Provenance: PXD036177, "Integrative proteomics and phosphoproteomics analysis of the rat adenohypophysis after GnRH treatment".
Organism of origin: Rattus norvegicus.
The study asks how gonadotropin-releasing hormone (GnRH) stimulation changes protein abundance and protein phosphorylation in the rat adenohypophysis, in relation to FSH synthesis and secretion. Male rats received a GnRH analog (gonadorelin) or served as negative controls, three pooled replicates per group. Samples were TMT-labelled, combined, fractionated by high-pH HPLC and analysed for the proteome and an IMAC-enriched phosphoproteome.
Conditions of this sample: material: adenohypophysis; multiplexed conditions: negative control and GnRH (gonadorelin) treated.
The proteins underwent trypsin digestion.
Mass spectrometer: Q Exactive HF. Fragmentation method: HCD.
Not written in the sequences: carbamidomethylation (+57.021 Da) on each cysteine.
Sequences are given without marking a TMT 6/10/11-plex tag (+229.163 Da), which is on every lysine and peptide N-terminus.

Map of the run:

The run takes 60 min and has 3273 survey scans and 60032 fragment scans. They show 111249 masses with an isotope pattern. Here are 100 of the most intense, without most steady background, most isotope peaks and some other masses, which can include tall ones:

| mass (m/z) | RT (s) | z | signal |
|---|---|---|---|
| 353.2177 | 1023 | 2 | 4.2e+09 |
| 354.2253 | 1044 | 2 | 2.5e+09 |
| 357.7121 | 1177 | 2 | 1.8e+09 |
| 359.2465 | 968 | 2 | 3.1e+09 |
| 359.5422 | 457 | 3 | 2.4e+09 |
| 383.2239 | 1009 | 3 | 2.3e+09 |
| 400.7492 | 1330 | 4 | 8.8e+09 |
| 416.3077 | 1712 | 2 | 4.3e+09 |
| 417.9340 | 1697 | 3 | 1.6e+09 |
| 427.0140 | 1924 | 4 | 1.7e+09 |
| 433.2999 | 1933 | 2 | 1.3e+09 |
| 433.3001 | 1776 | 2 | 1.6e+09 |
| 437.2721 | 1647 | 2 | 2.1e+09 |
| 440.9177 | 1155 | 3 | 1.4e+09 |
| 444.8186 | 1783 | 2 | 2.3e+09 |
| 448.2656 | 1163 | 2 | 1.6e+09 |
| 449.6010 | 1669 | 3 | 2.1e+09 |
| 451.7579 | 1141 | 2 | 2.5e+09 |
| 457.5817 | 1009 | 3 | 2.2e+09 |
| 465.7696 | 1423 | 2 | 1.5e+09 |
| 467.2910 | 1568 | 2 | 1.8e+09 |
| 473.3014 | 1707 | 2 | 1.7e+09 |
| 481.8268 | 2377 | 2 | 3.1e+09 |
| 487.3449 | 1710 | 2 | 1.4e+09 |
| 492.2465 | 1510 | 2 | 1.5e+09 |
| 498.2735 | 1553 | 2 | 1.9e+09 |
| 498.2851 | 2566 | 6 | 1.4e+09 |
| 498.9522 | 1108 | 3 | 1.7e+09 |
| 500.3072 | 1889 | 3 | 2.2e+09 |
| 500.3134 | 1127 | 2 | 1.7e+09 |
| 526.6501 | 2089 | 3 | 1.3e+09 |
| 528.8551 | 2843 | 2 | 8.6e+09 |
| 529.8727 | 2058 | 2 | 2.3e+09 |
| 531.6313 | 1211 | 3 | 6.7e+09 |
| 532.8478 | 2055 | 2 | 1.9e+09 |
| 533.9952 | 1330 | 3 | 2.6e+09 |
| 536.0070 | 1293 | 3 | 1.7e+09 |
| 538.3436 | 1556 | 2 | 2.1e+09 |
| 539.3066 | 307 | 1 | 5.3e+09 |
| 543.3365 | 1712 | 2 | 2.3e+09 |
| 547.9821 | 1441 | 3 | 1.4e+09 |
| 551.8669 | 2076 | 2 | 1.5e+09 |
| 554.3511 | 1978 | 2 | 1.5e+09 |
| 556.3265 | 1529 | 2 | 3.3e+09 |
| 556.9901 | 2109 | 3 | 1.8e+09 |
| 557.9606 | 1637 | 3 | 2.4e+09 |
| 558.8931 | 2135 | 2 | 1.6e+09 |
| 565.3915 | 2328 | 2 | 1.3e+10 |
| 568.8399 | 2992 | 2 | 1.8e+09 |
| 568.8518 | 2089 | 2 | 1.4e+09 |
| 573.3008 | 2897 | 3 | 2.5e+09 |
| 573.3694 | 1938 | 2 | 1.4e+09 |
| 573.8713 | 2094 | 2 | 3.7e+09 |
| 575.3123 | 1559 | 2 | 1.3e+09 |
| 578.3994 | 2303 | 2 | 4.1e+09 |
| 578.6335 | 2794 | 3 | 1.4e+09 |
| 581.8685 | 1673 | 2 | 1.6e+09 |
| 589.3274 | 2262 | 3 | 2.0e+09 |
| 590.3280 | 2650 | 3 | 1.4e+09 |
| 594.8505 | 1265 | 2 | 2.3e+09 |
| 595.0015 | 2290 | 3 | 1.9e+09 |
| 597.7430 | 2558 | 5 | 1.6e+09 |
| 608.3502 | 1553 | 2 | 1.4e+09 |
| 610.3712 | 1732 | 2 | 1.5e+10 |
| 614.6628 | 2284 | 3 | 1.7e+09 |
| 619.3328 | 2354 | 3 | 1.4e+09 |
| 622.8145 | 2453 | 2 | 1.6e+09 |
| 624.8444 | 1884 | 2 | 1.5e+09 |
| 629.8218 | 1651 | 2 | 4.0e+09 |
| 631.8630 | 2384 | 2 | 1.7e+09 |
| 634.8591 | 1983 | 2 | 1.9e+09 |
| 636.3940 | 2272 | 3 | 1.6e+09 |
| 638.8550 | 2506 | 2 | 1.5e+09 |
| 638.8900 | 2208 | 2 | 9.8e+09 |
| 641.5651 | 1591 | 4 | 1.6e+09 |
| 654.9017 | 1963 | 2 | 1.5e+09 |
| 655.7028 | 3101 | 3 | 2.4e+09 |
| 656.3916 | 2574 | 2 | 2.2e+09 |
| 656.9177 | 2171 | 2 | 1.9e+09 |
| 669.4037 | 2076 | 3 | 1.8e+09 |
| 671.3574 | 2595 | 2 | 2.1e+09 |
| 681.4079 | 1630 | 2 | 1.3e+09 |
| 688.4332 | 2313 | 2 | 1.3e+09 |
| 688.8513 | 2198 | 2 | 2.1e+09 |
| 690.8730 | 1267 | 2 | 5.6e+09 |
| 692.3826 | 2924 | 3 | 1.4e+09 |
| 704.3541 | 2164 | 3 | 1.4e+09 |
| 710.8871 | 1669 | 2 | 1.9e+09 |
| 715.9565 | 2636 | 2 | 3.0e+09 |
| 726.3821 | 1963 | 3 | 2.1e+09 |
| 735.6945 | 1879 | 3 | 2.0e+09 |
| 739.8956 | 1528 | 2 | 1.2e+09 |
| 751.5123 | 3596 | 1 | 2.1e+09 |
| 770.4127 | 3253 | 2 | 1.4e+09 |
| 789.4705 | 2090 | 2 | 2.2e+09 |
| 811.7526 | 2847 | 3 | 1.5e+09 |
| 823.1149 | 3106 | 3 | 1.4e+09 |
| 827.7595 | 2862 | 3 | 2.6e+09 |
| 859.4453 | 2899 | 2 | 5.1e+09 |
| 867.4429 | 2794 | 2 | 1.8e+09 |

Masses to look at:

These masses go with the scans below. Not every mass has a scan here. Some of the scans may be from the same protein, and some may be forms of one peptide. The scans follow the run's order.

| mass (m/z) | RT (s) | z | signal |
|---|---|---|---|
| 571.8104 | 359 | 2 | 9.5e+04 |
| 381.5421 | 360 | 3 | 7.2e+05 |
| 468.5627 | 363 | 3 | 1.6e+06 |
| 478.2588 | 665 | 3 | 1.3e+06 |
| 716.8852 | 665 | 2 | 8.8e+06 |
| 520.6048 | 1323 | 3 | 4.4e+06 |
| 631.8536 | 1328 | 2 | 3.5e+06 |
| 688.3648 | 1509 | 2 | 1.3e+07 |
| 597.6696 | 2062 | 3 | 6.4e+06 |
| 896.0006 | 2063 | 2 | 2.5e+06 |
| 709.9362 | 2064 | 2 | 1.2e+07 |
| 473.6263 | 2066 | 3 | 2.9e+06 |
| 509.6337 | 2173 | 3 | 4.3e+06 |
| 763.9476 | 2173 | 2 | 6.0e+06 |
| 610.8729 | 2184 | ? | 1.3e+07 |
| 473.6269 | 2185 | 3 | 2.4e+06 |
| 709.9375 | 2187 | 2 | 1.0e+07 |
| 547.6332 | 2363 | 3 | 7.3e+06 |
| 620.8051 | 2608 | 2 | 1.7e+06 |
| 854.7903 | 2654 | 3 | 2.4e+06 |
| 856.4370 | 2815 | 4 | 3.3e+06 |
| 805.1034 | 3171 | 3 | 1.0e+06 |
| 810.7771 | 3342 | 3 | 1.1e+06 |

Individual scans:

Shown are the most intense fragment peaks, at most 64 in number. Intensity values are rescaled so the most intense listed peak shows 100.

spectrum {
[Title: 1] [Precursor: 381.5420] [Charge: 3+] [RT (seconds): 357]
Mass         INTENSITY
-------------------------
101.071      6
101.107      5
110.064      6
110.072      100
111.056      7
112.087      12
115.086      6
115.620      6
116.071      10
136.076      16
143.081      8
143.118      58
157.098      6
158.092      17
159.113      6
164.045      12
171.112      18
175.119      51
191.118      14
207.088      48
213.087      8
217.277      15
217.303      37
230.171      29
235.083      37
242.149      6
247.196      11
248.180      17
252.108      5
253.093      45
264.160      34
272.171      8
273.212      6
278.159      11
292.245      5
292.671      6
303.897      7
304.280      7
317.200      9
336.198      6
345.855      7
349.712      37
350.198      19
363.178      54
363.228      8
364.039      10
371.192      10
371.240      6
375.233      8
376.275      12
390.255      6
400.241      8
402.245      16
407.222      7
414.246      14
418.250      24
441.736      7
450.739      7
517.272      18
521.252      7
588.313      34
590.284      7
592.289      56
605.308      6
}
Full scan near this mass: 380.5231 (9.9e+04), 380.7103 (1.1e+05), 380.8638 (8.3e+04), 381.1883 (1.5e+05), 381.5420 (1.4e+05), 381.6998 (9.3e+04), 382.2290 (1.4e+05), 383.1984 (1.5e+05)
Match: STHADQVR - 99%
Peaks accounted for: 101.071 [Q immonium]; 110.072 [H immonium]; 112.087 [R-NH3 immonium]; 158.092 [y1-NH3+]; 175.119 [y1+]; 230.171 [whole tag]; 278.159 [b3++]; 317.200 [b1+]; 371.192 [b5++]; 390.255 [a2+]; 400.241 [b2-H2O+]; 402.245 [y3+]; 418.250 [b2+]; 517.272 [y4+]; 588.313 [y5+]

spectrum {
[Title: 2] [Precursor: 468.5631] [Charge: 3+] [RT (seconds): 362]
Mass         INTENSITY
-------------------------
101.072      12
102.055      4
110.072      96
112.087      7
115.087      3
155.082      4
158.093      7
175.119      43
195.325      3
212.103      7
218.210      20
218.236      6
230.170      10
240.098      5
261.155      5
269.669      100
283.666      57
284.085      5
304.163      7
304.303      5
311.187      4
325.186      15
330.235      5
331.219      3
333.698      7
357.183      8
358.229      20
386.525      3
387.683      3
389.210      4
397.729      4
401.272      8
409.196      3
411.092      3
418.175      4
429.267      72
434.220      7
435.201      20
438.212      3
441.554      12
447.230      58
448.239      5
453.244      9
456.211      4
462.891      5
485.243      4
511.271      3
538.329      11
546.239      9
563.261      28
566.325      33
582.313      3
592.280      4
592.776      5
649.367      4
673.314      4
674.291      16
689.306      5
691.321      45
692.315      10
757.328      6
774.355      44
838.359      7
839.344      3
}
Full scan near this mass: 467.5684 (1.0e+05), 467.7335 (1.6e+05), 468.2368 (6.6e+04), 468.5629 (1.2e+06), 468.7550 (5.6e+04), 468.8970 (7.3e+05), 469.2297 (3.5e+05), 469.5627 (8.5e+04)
Match: QAHM[+15.9949]QQMER - 99%
Peaks accounted for: 101.072 [Q immonium]; 102.055 [E immonium]; 110.072 [H immonium]; 112.087 [R-NH3 immonium]; 158.093 [y1-NH3+]; 175.119 [y1+]; 230.170 [whole tag]; 283.666 [b3++]; 304.163 [y2+]; 330.235 [a1+]; 357.183 [b4++]; 358.229 [b1+]; 401.272 [a2+]; 418.175 [y3-NH3+]; 429.267 [b2+]; 435.201 [y3+]; 447.230 [parent-CH4SO+++]; 462.891 [parent-NH3+++]; 485.243 [b6++]; 538.329 [a3+]; 546.239 [y4-NH3+]; 563.261 [y4+]; 566.325 [b3+]; 649.367 [b4-CH4SO+]; 673.314 [y5-H2O+]; 674.291 [y5-NH3+]; 691.321 [y5+]; 774.355 [y6-CH4SO+]; 838.359 [y6+]

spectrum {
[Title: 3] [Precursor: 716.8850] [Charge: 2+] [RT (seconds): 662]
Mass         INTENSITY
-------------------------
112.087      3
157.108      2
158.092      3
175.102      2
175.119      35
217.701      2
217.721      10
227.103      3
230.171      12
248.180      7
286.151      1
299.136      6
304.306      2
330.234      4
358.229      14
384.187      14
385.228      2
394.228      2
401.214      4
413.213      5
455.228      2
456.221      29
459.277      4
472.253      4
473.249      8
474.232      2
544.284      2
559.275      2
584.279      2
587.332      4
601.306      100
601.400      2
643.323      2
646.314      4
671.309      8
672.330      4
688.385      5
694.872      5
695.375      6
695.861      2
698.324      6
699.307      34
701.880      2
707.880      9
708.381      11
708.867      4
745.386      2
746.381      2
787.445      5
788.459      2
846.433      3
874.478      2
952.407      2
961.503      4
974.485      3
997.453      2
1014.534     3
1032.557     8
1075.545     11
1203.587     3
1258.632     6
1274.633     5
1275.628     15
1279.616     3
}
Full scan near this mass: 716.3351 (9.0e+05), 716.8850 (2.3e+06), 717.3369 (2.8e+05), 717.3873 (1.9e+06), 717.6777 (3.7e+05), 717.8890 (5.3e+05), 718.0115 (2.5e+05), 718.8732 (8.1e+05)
Match: QTQTVSSAPER - 99%
Peaks accounted for: 112.087 [R-NH3 immonium]; 157.108 [y1-H2O+]; 158.092 [y1-NH3+]; 175.119 [y1+]; 230.171 [whole tag]; 286.151 [y2-H2O+]; 330.234 [a1+]; 358.229 [b1+]; 384.187 [y3-NH3+]; 401.214 [y3+]; 455.228 [y4-NH3+]; 459.277 [b2+]; 472.253 [y4+]; 559.275 [y5+]; 587.332 [b3+]; 646.314 [y6+]; 688.385 [b4+]; 707.880 [parent-H2O++]; 708.381 [parent-NH3++]; 745.386 [y7+]; 787.445 [b5+]; 846.433 [y8+]; 874.478 [b6+]; 961.503 [b7+]; 974.485 [y9+]; 1014.534 [b8-H2O+]; 1032.557 [b8+]; 1075.545 [y10+]; 1258.632 [b10+]

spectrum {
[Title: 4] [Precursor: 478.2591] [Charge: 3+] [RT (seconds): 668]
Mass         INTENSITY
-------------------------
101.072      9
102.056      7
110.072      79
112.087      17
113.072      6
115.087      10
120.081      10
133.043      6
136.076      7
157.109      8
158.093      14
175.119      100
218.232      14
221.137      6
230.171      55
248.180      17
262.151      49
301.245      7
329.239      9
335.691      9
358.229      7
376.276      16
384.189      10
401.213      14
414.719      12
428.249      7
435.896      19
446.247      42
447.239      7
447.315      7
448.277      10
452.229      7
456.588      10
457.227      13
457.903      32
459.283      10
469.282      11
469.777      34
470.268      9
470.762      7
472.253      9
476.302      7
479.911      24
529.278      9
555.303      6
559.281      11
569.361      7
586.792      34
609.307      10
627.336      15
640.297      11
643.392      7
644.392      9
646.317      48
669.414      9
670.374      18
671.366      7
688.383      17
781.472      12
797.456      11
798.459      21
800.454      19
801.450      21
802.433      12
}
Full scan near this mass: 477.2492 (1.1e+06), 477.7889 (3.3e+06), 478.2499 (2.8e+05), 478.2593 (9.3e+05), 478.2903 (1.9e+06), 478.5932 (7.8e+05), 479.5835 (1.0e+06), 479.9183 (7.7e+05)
The same neutral mass as scan 3, at another charge and at about the same time. The peaks in common include scan 3's b1+, b4+, y1+, y3+, y4+, y5+ and y6+.
Match: QTQTVSSAPER - 99%
Peaks accounted for: 101.072 [Q immonium]; 102.056 [E immonium]; 112.087 [R-NH3 immonium]; 157.109 [y1-H2O+]; 158.093 [y1-NH3+]; 175.119 [y1+]; 230.171 [whole tag]; 358.229 [b1+]; 384.189 [y3-NH3+]; 401.213 [y3+]; 414.719 [y8-H2O++]; 472.253 [y4+]; 559.281 [y5+]; 646.317 [y6+]; 670.374 [b4-H2O+]; 688.383 [b4+]

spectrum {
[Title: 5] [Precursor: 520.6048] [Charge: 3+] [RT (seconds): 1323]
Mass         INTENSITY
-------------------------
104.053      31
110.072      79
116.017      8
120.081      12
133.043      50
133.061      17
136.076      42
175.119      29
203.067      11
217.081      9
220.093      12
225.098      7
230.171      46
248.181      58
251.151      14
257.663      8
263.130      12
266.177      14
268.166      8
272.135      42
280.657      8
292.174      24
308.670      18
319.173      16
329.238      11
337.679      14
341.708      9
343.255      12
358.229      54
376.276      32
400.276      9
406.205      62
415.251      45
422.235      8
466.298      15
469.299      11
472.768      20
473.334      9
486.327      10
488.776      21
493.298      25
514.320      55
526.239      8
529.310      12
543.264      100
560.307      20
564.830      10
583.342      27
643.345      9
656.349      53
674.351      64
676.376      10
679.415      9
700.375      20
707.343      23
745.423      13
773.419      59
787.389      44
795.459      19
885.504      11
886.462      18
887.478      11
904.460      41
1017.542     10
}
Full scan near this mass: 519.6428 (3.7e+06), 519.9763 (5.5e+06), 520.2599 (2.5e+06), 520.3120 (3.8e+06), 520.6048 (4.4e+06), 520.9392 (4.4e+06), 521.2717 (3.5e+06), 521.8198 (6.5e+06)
Match: GQVCVMIHSGSR - 98%
Peaks accounted for: 104.053 [M immonium]; 110.072 [H immonium]; 133.043 [C(cam) immonium]; 175.119 [y1+]; 225.098 [int(HS)]; 230.171 [whole tag]; 251.151 [int(IH)]; 263.130 [y5-H2O++]; 272.135 [y5++]; 319.173 [y3+]; 406.205 [y4+]; 415.251 [b2+]; 486.327 [a3+]; 514.320 [b3+]; 526.239 [y5-NH3+]; 543.264 [y5+]; 656.349 [y6+]; 674.351 [b4+]; 745.423 [a5+]; 773.419 [b5+]; 787.389 [y7+]; 886.462 [y8+]; 904.460 [b6+]; 1017.542 [b7+]

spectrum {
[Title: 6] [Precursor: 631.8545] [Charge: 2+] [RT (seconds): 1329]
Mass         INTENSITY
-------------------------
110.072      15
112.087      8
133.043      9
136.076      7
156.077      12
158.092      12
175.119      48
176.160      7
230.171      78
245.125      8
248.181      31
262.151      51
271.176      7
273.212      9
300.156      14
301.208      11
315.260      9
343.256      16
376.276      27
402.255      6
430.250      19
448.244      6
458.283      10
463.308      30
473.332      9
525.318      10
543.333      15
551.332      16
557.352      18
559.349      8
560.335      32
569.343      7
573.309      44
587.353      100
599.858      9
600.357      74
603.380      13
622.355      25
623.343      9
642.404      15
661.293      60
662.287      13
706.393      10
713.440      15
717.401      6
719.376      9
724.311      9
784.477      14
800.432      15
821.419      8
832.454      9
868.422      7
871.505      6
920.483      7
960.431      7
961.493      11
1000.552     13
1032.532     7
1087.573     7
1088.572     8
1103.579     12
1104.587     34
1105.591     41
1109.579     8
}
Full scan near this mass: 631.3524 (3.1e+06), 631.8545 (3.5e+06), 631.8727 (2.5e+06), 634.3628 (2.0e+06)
Match: AEIVAASESR selected as M+1 - 99%
Peaks accounted for: 112.087 [R-NH3 immonium]; 158.092 [y1-NH3+]; 175.119 [y1+]; 230.171 [whole tag]; 245.125 [y2-NH3+]; 262.151 [y2+]; 273.212 [a1+]; 301.208 [b1+]; 402.255 [a2+]; 430.250 [b2+]; 525.318 [b3-H2O+]; 543.333 [b3+]; 642.404 [b4+]; 713.440 [b5+]; 719.376 [y7+]; 784.477 [b6+]; 832.454 [y8+]; 871.505 [b7+]; 961.493 [y9+]; 1000.552 [b8+]; 1087.573 [b9+]; 1088.572 [b9+ isotope]

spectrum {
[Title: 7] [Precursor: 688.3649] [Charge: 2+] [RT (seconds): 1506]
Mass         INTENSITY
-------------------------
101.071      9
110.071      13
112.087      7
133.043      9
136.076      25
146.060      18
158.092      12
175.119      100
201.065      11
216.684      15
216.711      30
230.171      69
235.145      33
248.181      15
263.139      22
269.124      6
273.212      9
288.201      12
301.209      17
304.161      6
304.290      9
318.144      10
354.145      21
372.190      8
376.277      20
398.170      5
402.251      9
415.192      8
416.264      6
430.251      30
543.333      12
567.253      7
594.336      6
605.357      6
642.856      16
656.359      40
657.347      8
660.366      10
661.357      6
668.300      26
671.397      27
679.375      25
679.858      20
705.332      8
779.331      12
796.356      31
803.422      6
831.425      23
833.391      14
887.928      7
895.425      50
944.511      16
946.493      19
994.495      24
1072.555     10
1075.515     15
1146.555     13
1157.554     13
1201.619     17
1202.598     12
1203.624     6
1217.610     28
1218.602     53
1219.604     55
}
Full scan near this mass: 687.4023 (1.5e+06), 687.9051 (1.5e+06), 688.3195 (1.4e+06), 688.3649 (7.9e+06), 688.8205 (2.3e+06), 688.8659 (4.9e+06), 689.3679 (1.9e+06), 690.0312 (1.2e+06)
Match: AEIQCLQER - 99%
Peaks accounted for: 101.071 [Q immonium]; 112.087 [R-NH3 immonium]; 133.043 [C(cam) immonium]; 158.092 [y1-NH3+]; 175.119 [y1+]; 230.171 [whole tag]; 273.212 [a1+]; 301.209 [b1+]; 304.161 [y2+]; 402.251 [a2+]; 415.192 [y3-NH3+]; 430.251 [b2+]; 543.333 [b3+]; 671.397 [b4+]; 679.858 [parent-NH3++]; 705.332 [y5+]; 831.425 [b5+]; 833.391 [y6+]; 944.511 [b6+]; 946.493 [y7+]; 1072.555 [b7+]; 1075.515 [y8+]; 1201.619 [b8+]

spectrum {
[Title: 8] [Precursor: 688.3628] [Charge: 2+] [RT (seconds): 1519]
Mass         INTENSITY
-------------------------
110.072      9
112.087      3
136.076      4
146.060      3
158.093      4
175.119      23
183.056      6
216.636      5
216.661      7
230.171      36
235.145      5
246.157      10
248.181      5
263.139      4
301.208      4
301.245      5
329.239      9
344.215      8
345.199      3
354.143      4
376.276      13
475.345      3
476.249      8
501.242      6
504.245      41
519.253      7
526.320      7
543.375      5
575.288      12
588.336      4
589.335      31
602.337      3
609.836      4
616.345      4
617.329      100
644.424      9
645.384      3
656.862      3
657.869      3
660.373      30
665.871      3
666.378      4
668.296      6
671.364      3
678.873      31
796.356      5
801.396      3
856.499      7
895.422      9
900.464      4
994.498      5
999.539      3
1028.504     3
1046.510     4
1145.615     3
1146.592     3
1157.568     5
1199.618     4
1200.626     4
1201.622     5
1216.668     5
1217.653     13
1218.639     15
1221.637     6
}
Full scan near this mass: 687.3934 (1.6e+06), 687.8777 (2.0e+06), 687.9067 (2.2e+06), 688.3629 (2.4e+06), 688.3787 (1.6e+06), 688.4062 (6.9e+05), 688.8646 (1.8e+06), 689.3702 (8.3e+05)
The same precursor as scan 7 and at about the same time. The peaks in common include scan 7's b1+, b8+ and y1+.
Match: AEIQCLQER - 80%
Peaks accounted for: 112.087 [R-NH3 immonium]; 158.093 [y1-NH3+]; 175.119 [y1+]; 230.171 [whole tag]; 301.208 [b1+]; 1201.622 [b8+]

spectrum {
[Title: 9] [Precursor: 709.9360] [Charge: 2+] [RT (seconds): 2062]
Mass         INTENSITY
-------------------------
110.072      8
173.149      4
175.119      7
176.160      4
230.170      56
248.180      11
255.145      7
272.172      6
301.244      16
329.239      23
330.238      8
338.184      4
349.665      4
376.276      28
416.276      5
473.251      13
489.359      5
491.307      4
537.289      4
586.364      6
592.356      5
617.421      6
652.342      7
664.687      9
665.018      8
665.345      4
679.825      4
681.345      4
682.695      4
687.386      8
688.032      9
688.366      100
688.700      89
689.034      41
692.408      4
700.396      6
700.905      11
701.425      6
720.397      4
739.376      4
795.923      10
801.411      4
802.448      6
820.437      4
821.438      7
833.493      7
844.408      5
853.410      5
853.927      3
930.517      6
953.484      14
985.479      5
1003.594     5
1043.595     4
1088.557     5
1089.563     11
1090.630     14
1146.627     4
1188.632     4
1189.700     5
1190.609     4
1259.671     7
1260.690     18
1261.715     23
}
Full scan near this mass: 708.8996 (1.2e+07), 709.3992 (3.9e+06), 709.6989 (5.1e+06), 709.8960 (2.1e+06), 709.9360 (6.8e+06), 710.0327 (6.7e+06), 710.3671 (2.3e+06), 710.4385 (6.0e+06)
Match: VSGLSEQLK - 99%
Peaks accounted for: 230.170 [whole tag]; 301.244 [a1+]; 329.239 [b1+]; 376.276 [y1+]; 416.276 [b2+]; 489.359 [y2+]; 617.421 [y3+]; 701.425 [parent-NH3++]; 802.448 [b6+]; 833.493 [y5+]; 930.517 [b7+]; 1003.594 [y7+]; 1043.595 [b8+]; 1090.630 [y8+]

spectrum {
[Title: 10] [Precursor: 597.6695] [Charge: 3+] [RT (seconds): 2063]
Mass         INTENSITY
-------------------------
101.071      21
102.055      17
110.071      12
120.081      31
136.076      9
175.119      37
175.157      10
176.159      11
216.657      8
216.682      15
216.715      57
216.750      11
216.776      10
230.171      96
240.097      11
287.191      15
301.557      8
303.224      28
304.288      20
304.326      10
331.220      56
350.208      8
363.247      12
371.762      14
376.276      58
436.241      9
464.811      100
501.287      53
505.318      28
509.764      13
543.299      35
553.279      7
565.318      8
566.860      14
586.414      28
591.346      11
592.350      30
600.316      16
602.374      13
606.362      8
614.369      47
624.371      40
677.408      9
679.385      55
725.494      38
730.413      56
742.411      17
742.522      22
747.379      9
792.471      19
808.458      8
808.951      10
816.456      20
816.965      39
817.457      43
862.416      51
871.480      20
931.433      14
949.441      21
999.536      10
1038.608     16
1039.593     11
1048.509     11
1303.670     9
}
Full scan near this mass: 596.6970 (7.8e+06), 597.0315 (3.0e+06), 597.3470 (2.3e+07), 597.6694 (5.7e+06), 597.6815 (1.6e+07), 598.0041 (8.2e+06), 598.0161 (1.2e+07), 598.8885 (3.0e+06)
Match: AAELQEQLSSEK - 99%
Peaks accounted for: 101.071 [Q immonium]; 102.055 [E immonium]; 230.171 [whole tag]; 376.276 [y1+]; 501.287 [b3+]; 505.318 [y2+]; 592.350 [y3+]; 614.369 [b4+]; 679.385 [y4+]; 792.471 [y5+]; 871.480 [b6+]; 999.536 [b7+]

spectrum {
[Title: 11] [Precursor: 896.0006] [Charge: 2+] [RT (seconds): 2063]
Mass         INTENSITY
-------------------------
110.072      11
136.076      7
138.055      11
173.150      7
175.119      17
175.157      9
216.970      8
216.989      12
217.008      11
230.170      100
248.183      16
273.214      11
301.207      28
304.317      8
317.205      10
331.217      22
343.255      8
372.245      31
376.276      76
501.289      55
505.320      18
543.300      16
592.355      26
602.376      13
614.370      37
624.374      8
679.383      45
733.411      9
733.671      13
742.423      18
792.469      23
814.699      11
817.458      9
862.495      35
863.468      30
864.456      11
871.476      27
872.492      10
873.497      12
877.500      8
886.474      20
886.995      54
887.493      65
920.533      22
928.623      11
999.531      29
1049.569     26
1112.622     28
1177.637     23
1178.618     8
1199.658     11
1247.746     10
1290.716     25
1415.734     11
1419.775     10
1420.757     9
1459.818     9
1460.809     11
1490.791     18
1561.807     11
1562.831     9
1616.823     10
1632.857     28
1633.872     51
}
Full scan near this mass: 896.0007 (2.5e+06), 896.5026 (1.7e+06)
The same neutral mass as scan 10, at another charge and at about the same time. Shared peaks include that scan's b4+, b6+, b7+, y1+, y2+, y3+, y4+ and y5+.
Match: AAELQEQLSSEK - 99%
Peaks accounted for: 230.170 [whole tag]; 273.214 [a1+]; 301.207 [b1+]; 372.245 [b2+]; 376.276 [y1+]; 501.289 [b3+]; 505.320 [y2+]; 592.355 [y3+]; 614.370 [b4+]; 679.383 [y4+]; 742.423 [b5+]; 792.469 [y5+]; 871.476 [b6+]; 886.995 [parent-H2O++]; 887.493 [parent-NH3++]; 920.533 [y6+]; 999.531 [b7+]; 1049.569 [y7+]; 1112.622 [b8+]; 1177.637 [y8+]; 1199.658 [b9+]; 1290.716 [y9+]; 1415.734 [b11+]; 1419.775 [y10+]; 1490.791 [y11+]

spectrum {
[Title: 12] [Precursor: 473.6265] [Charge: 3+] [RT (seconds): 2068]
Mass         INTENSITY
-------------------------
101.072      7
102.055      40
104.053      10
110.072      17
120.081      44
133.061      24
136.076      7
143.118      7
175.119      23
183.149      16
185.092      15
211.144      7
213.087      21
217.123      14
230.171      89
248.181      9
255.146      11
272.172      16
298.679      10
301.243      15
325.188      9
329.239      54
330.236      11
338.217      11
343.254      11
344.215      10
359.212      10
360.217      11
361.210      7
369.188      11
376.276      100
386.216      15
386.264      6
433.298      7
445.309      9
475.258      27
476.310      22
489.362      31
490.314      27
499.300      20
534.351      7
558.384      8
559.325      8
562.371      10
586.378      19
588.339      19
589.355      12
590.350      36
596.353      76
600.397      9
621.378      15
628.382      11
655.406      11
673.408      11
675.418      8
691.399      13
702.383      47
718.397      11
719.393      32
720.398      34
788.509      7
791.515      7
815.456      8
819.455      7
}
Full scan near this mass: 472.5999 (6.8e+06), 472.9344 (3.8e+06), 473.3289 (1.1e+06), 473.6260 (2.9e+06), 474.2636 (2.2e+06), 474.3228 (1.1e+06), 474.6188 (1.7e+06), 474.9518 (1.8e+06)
Same neutral mass as scan 9, in a different charge state and at about the same time. Shared peaks include that scan's b1+, y1+ and y2+.
Match: VSGLSEQLK - 98%
Peaks accounted for: 101.072 [Q immonium]; 102.055 [E immonium]; 230.171 [whole tag]; 301.243 [a1+]; 329.239 [b1+]; 376.276 [y1+]; 489.362 [y2+]; 558.384 [a4+]; 586.378 [b4+]; 600.397 [y3-NH3+]; 673.408 [b5+]
Likely co-fragmented peptide: VFNETPINPR (3+, m/z 472.60): 175.119 [y1+]; 272.172 [y2+]; 386.216 [y3+]; 476.310 [b2+]; 499.300 [y4+]; 590.350 [b3+]; 596.353 [y5+]; 719.393 [b4+]

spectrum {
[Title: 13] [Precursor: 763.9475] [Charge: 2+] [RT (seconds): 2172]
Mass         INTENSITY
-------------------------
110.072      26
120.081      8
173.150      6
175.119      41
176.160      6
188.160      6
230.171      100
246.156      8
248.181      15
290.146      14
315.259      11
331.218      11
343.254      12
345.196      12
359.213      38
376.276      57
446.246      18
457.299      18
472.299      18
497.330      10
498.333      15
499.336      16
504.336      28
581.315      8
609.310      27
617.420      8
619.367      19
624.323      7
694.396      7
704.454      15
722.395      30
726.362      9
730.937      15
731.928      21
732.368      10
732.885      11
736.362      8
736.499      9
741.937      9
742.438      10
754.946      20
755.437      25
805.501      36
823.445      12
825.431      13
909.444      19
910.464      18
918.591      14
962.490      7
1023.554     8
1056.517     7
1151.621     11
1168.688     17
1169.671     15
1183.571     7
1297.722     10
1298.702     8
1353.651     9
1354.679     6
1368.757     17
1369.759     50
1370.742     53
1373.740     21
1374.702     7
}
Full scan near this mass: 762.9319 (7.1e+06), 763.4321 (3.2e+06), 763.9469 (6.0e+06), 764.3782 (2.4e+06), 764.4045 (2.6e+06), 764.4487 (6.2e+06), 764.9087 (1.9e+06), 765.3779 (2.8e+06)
Match: ESYITSLQK - 99%
Peaks accounted for: 230.171 [whole tag]; 331.218 [a1+]; 359.213 [b1+]; 376.276 [y1+]; 446.246 [b2+]; 504.336 [y2+]; 581.315 [a3+]; 609.310 [b3+]; 617.420 [y3+]; 694.396 [a4+]; 704.454 [y4+]; 722.395 [b4+]; 754.946 [parent-H2O++]; 755.437 [parent-NH3++]; 805.501 [y5+]; 823.445 [b5+]; 910.464 [b6+]; 918.591 [y6+]; 1023.554 [b7+]; 1151.621 [b8+]; 1168.688 [y8+]

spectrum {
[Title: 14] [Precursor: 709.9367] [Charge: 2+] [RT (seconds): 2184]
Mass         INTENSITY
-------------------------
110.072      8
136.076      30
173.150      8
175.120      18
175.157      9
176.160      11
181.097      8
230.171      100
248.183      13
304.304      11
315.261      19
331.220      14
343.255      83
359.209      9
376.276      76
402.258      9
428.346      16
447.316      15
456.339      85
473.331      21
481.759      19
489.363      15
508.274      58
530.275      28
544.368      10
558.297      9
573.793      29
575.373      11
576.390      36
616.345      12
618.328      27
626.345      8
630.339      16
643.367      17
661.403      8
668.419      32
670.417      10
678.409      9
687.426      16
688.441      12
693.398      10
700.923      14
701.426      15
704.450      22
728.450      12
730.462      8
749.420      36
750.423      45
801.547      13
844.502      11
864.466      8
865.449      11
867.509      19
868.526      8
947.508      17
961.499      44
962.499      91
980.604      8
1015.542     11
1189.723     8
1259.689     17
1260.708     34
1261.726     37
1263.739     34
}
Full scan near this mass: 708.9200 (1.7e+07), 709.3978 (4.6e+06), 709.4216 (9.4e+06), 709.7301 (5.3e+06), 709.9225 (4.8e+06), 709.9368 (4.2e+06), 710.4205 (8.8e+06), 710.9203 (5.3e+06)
Match: TATDLLQAK - 90%
Peaks accounted for: 230.171 [whole tag]; 331.220 [b1+]; 376.276 [y1+]; 402.258 [b2+]; 447.316 [y2+]; 575.373 [y3+]; 618.328 [b4+]; 700.923 [parent-H2O++]; 701.426 [parent-NH3++]; 801.547 [y5+]; 844.502 [b6+]

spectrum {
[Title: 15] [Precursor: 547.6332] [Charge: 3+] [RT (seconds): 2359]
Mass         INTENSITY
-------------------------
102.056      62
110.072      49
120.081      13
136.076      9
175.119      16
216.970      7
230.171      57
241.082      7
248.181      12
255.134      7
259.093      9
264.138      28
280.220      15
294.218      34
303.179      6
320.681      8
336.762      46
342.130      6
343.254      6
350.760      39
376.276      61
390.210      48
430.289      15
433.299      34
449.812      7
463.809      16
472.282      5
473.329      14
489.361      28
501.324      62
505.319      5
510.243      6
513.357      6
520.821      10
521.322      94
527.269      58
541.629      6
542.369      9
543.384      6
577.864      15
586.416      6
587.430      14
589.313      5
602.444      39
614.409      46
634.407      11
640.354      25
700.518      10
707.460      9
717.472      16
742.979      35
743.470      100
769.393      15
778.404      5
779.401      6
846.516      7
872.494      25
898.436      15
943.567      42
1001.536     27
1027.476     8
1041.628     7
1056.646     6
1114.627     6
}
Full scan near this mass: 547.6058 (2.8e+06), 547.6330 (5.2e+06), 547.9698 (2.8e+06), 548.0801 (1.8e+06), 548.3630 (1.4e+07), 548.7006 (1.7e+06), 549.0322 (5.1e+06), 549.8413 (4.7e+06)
Match: LSALEEELHSQR - 99%
Peaks accounted for: 102.056 [E immonium]; 110.072 [H immonium]; 175.119 [y1+]; 230.171 [whole tag]; 255.134 [y4-H2O++]; 264.138 [y4++]; 303.179 [y2+]; 320.681 [y5++]; 343.254 [b1+]; 390.210 [y3+]; 430.289 [b2+]; 473.329 [a3+]; 501.324 [b3+]; 510.243 [y4-NH3+]; 527.269 [y4+]; 541.629 [parent-H2O+++]; 586.416 [a4+]; 614.409 [b4+]; 640.354 [y5+]; 769.393 [y6+]; 872.494 [b6+]; 898.436 [y7+]; 1001.536 [b7+]; 1027.476 [y8+]; 1114.627 [b8+]
Likely co-fragmented peptide: KIPEDILK (3+, m/z 548.36): 376.276 [y1+]; 489.361 [y2+]; 602.444 [y3+]; 700.518 [b2+]; 717.472 [y4+]; 846.516 [y5+]; 943.567 [y6+]; 1056.646 [y7+]

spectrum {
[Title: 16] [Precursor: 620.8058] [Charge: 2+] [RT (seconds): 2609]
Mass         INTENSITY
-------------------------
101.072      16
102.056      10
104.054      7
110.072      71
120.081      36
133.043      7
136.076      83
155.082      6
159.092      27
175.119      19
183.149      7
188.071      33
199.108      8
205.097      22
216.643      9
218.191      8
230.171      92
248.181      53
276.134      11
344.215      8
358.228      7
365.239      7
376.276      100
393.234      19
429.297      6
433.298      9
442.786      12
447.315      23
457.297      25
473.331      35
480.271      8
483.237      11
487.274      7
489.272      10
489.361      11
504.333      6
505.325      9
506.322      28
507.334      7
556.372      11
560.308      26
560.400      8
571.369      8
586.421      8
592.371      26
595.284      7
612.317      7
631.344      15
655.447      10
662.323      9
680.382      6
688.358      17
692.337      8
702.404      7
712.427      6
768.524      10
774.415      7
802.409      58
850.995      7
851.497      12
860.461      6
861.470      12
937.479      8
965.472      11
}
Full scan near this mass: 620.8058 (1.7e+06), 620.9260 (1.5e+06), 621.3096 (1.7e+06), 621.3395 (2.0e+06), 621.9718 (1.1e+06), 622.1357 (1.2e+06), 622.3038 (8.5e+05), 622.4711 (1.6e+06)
Match: GMAAAGNYAW - 99%
Peaks accounted for: 104.054 [M immonium]; 136.076 [Y immonium]; 159.092 [W immonium]; 205.097 [y1+]; 230.171 [whole tag]; 276.134 [y2+]; 489.272 [b3+]; 560.308 [b4+]; 631.344 [b5+]; 774.415 [a7+]; 802.409 [b7+]; 937.479 [a8+]; 965.472 [b8+]

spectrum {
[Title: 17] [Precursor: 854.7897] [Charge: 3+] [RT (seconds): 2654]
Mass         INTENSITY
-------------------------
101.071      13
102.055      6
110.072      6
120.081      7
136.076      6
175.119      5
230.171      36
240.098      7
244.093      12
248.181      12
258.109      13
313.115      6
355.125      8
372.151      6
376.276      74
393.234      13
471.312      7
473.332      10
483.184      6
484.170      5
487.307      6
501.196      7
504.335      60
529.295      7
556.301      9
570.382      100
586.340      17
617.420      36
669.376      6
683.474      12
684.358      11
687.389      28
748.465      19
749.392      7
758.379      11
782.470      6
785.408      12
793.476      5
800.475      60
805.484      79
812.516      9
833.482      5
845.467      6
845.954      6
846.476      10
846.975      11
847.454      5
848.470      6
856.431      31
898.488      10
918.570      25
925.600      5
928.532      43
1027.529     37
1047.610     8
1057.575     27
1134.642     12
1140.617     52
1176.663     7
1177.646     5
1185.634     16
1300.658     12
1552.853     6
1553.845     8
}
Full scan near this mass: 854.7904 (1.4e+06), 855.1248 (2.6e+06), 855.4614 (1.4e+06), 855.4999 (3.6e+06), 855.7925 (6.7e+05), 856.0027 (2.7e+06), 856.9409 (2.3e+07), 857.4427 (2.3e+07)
Match: QIDTIQEQDQSEIGMLQK - 99%
Peaks accounted for: 101.071 [Q immonium]; 102.055 [E immonium]; 230.171 [whole tag]; 240.098 [int(QE-H2O)]; 244.093 [int(QD)]; 258.109 [int(QE)]; 372.151 [int(QDQ)]; 376.276 [y1+]; 471.312 [b2+]; 487.307 [y2-NH3+]; 501.196 [int(QEQD)]; 504.335 [y2+]; 586.340 [b3+]; 617.420 [y3+]; 669.376 [b4-H2O+]; 687.389 [b4+]; 748.465 [y4+]; 782.470 [b5-H2O+]; 800.475 [b5+]; 805.484 [y5+]; 918.570 [y6+]; 928.532 [b6+]; 1047.610 [y7+]; 1057.575 [b7+]; 1134.642 [y8+]; 1185.634 [b8+]; 1300.658 [b9+]
Likely co-fragmented peptide: YYQTIEIPPK (2+, m/z 855.50): 473.332 [y2+]; 556.301 [b2+]; 570.382 [y3+]; 684.358 [b3+]; 785.408 [b4+]; 898.488 [b5+]; 925.600 [y6+]; 1027.529 [b6+]; 1140.617 [b7+]

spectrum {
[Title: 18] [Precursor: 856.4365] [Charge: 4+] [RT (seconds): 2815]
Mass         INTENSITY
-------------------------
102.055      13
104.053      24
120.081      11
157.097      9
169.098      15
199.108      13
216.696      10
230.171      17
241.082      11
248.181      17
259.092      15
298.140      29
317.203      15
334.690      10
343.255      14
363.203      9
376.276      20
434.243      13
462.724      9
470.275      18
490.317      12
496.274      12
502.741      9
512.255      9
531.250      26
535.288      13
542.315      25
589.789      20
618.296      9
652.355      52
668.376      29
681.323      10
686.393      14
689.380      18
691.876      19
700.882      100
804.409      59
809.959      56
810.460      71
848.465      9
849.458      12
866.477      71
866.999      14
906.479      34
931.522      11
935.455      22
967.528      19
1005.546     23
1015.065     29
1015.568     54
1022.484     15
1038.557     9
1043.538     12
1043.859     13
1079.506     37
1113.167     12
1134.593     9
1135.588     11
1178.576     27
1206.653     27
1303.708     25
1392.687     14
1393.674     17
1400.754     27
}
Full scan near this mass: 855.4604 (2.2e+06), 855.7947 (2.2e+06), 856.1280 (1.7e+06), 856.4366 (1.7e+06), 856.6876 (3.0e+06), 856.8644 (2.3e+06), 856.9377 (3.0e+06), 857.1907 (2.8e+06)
Match: SPGAFDMSGVGGSLAESVGSPPPAATPTPTPPTR - 90%
Peaks accounted for: 102.055 [E immonium]; 104.053 [M immonium]; 120.081 [F immonium]; 157.097 [int(GV)]; 169.098 [int(PA)]; 199.108 [int(TP)]; 230.171 [whole tag]; 317.203 [b1+]; 334.690 [y6++]; 363.203 [int(PPPA)]; 434.243 [int(PPPAA)]; 470.275 [y4+]; 535.288 [int(PPPAAT)]; 542.315 [b4+]; 652.355 [y13++]; 668.376 [y6+]; 689.380 [b5+]; 691.876 [y14-H2O++]; 700.882 [y14++]; 804.409 [b6+]; 848.465 [y8-H2O+]; 849.458 [y8-NH3+]; 866.477 [y8+]; 935.455 [b7+]; 967.528 [y9+]; 1022.484 [b8+]; 1038.557 [y10+]; 1079.506 [b9+]; 1178.576 [b10+]; 1206.653 [y12+]; 1303.708 [y13+]; 1400.754 [y14+]

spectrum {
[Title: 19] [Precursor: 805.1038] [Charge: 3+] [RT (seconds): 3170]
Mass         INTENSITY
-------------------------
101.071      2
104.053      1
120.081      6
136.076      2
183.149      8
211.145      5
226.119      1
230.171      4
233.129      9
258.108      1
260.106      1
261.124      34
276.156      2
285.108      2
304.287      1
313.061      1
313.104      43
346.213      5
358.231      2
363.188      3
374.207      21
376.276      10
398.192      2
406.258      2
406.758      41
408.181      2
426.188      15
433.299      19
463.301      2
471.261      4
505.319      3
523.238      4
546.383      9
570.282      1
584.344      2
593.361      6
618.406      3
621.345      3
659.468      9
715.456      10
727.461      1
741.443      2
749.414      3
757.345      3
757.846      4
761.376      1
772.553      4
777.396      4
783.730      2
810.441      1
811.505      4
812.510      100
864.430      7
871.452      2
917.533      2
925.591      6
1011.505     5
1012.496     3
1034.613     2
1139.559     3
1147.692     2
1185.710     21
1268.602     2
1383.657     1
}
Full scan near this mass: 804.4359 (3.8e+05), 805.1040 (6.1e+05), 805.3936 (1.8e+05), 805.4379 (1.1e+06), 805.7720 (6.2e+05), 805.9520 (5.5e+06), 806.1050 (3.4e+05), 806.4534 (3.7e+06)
Match: YEVQDFQENMQILLGK - 99%
Peaks accounted for: 101.071 [Q immonium]; 104.053 [M immonium]; 120.081 [F immonium]; 136.076 [Y immonium]; 230.171 [whole tag]; 376.276 [y1+]; 433.299 [y2+]; 546.383 [y3+]; 621.345 [b3+]; 659.468 [y4+]; 749.414 [b4+]; 772.553 [y5+]; 864.430 [b5+]; 1011.505 [b6+]; 1139.559 [b7+]; 1268.602 [b8+]

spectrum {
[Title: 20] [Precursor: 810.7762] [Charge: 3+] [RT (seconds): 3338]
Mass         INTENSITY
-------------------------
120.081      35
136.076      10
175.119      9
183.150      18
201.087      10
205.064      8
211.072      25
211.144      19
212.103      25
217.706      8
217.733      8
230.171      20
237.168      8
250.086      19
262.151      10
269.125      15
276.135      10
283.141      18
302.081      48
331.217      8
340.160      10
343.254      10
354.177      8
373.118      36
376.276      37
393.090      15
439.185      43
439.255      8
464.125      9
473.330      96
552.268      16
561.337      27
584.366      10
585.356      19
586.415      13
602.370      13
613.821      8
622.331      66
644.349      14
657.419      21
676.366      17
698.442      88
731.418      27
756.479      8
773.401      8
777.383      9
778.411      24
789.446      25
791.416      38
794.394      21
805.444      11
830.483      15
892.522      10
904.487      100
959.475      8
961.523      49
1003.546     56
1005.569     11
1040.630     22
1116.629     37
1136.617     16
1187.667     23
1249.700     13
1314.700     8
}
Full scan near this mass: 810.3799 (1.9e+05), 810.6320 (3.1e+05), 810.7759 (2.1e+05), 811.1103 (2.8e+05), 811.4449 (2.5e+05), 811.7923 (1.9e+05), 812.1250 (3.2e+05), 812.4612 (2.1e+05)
Match: TPESFLGPNAALVDLDSLVSR - 99%
Peaks accounted for: 120.081 [F immonium]; 175.119 [y1+]; 230.171 [whole tag]; 262.151 [y2+]; 269.125 [int(GPN)]; 283.141 [int(PNA)]; 331.217 [b1+]; 340.160 [int(GPNA)]; 354.177 [int(PNAA)]; 561.337 [y5+]; 644.349 [b4+]; 676.366 [y6+]; 773.401 [b5-H2O+]; 789.446 [y7+]; 791.416 [b5+]; 961.523 [b7+]; 1003.546 [y9+]; 1116.629 [y10+]; 1187.667 [y11+]; 1314.700 [b11+]

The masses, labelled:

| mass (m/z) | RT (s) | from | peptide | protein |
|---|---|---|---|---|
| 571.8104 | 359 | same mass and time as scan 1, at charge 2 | STHADQVR | Akap9 |
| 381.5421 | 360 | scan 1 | STHADQVR | Akap9 |
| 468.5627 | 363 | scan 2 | QAHM[+15.9949]QQMER | Akap9 |
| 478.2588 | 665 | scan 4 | QTQTVSSAPER | Akap9 |
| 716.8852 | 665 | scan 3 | QTQTVSSAPER | Akap9 |
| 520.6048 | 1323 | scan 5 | GQVCVMIHSGSR | Rtcb |
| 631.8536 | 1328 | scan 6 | AEIVAASESR selected as M+1 | Akap9 |
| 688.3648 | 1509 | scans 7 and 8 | AEIQCLQER | Akap9 |
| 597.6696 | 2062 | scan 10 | AAELQEQLSSEK | Akap9 |
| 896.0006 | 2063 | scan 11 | AAELQEQLSSEK | Akap9 |
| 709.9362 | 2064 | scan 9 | VSGLSEQLK | Akap9 |
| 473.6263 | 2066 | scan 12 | VSGLSEQLK | Akap9 |
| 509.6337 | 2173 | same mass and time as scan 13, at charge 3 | ESYITSLQK | Akap9 |
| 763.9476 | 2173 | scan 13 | ESYITSLQK | Akap9 |
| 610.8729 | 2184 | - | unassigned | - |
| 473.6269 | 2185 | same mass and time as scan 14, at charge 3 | TATDLLQAK | Akap9 |
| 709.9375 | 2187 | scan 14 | TATDLLQAK | Akap9 |
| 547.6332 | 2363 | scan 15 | LSALEEELHSQR | Akap9 |
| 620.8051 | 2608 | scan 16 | GMAAAGNYAW | Rtcb |
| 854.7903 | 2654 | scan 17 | QIDTIQEQDQSEIGMLQK | Akap9 |
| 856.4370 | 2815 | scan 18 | SPGAFDMSGVGGSLAESVGSPPPAATPTPTPPTR | Epn1 |
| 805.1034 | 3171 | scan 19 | YEVQDFQENMQILLGK | Akap9 |
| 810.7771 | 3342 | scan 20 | TPESFLGPNAALVDLDSLVSR | Epn1 |

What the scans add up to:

- Scans 1, 2, 3, 4, 6, 7, 9, 10, 11, 12, 13, 14, 15, 17 and 19: 12 peptides of A-kinase anchoring protein 9 (Akap9, A0A0G2K548). These scans cover residues 246-254, 553-562, 867-878, 934-942, 1091-1098, 1210-1225, 1317-1325, 1563-1571, 2478-2495, 2531-2541, 2674-2682 and 3090-3101 of its 3847 residues. Scan 8 may belong here too.
- Scans 5 and 16: 2 peptides of RNA-splicing ligase RtcB homolog (Rtcb, Q6AYT3). These scans cover residues 252-263 and 309-318 of its 505 residues.
- Scans 18 and 20: 2 peptides of Epsin-1 (Epn1, O88339). These scans cover residues 434-467 and 469-489 of its 575 residues.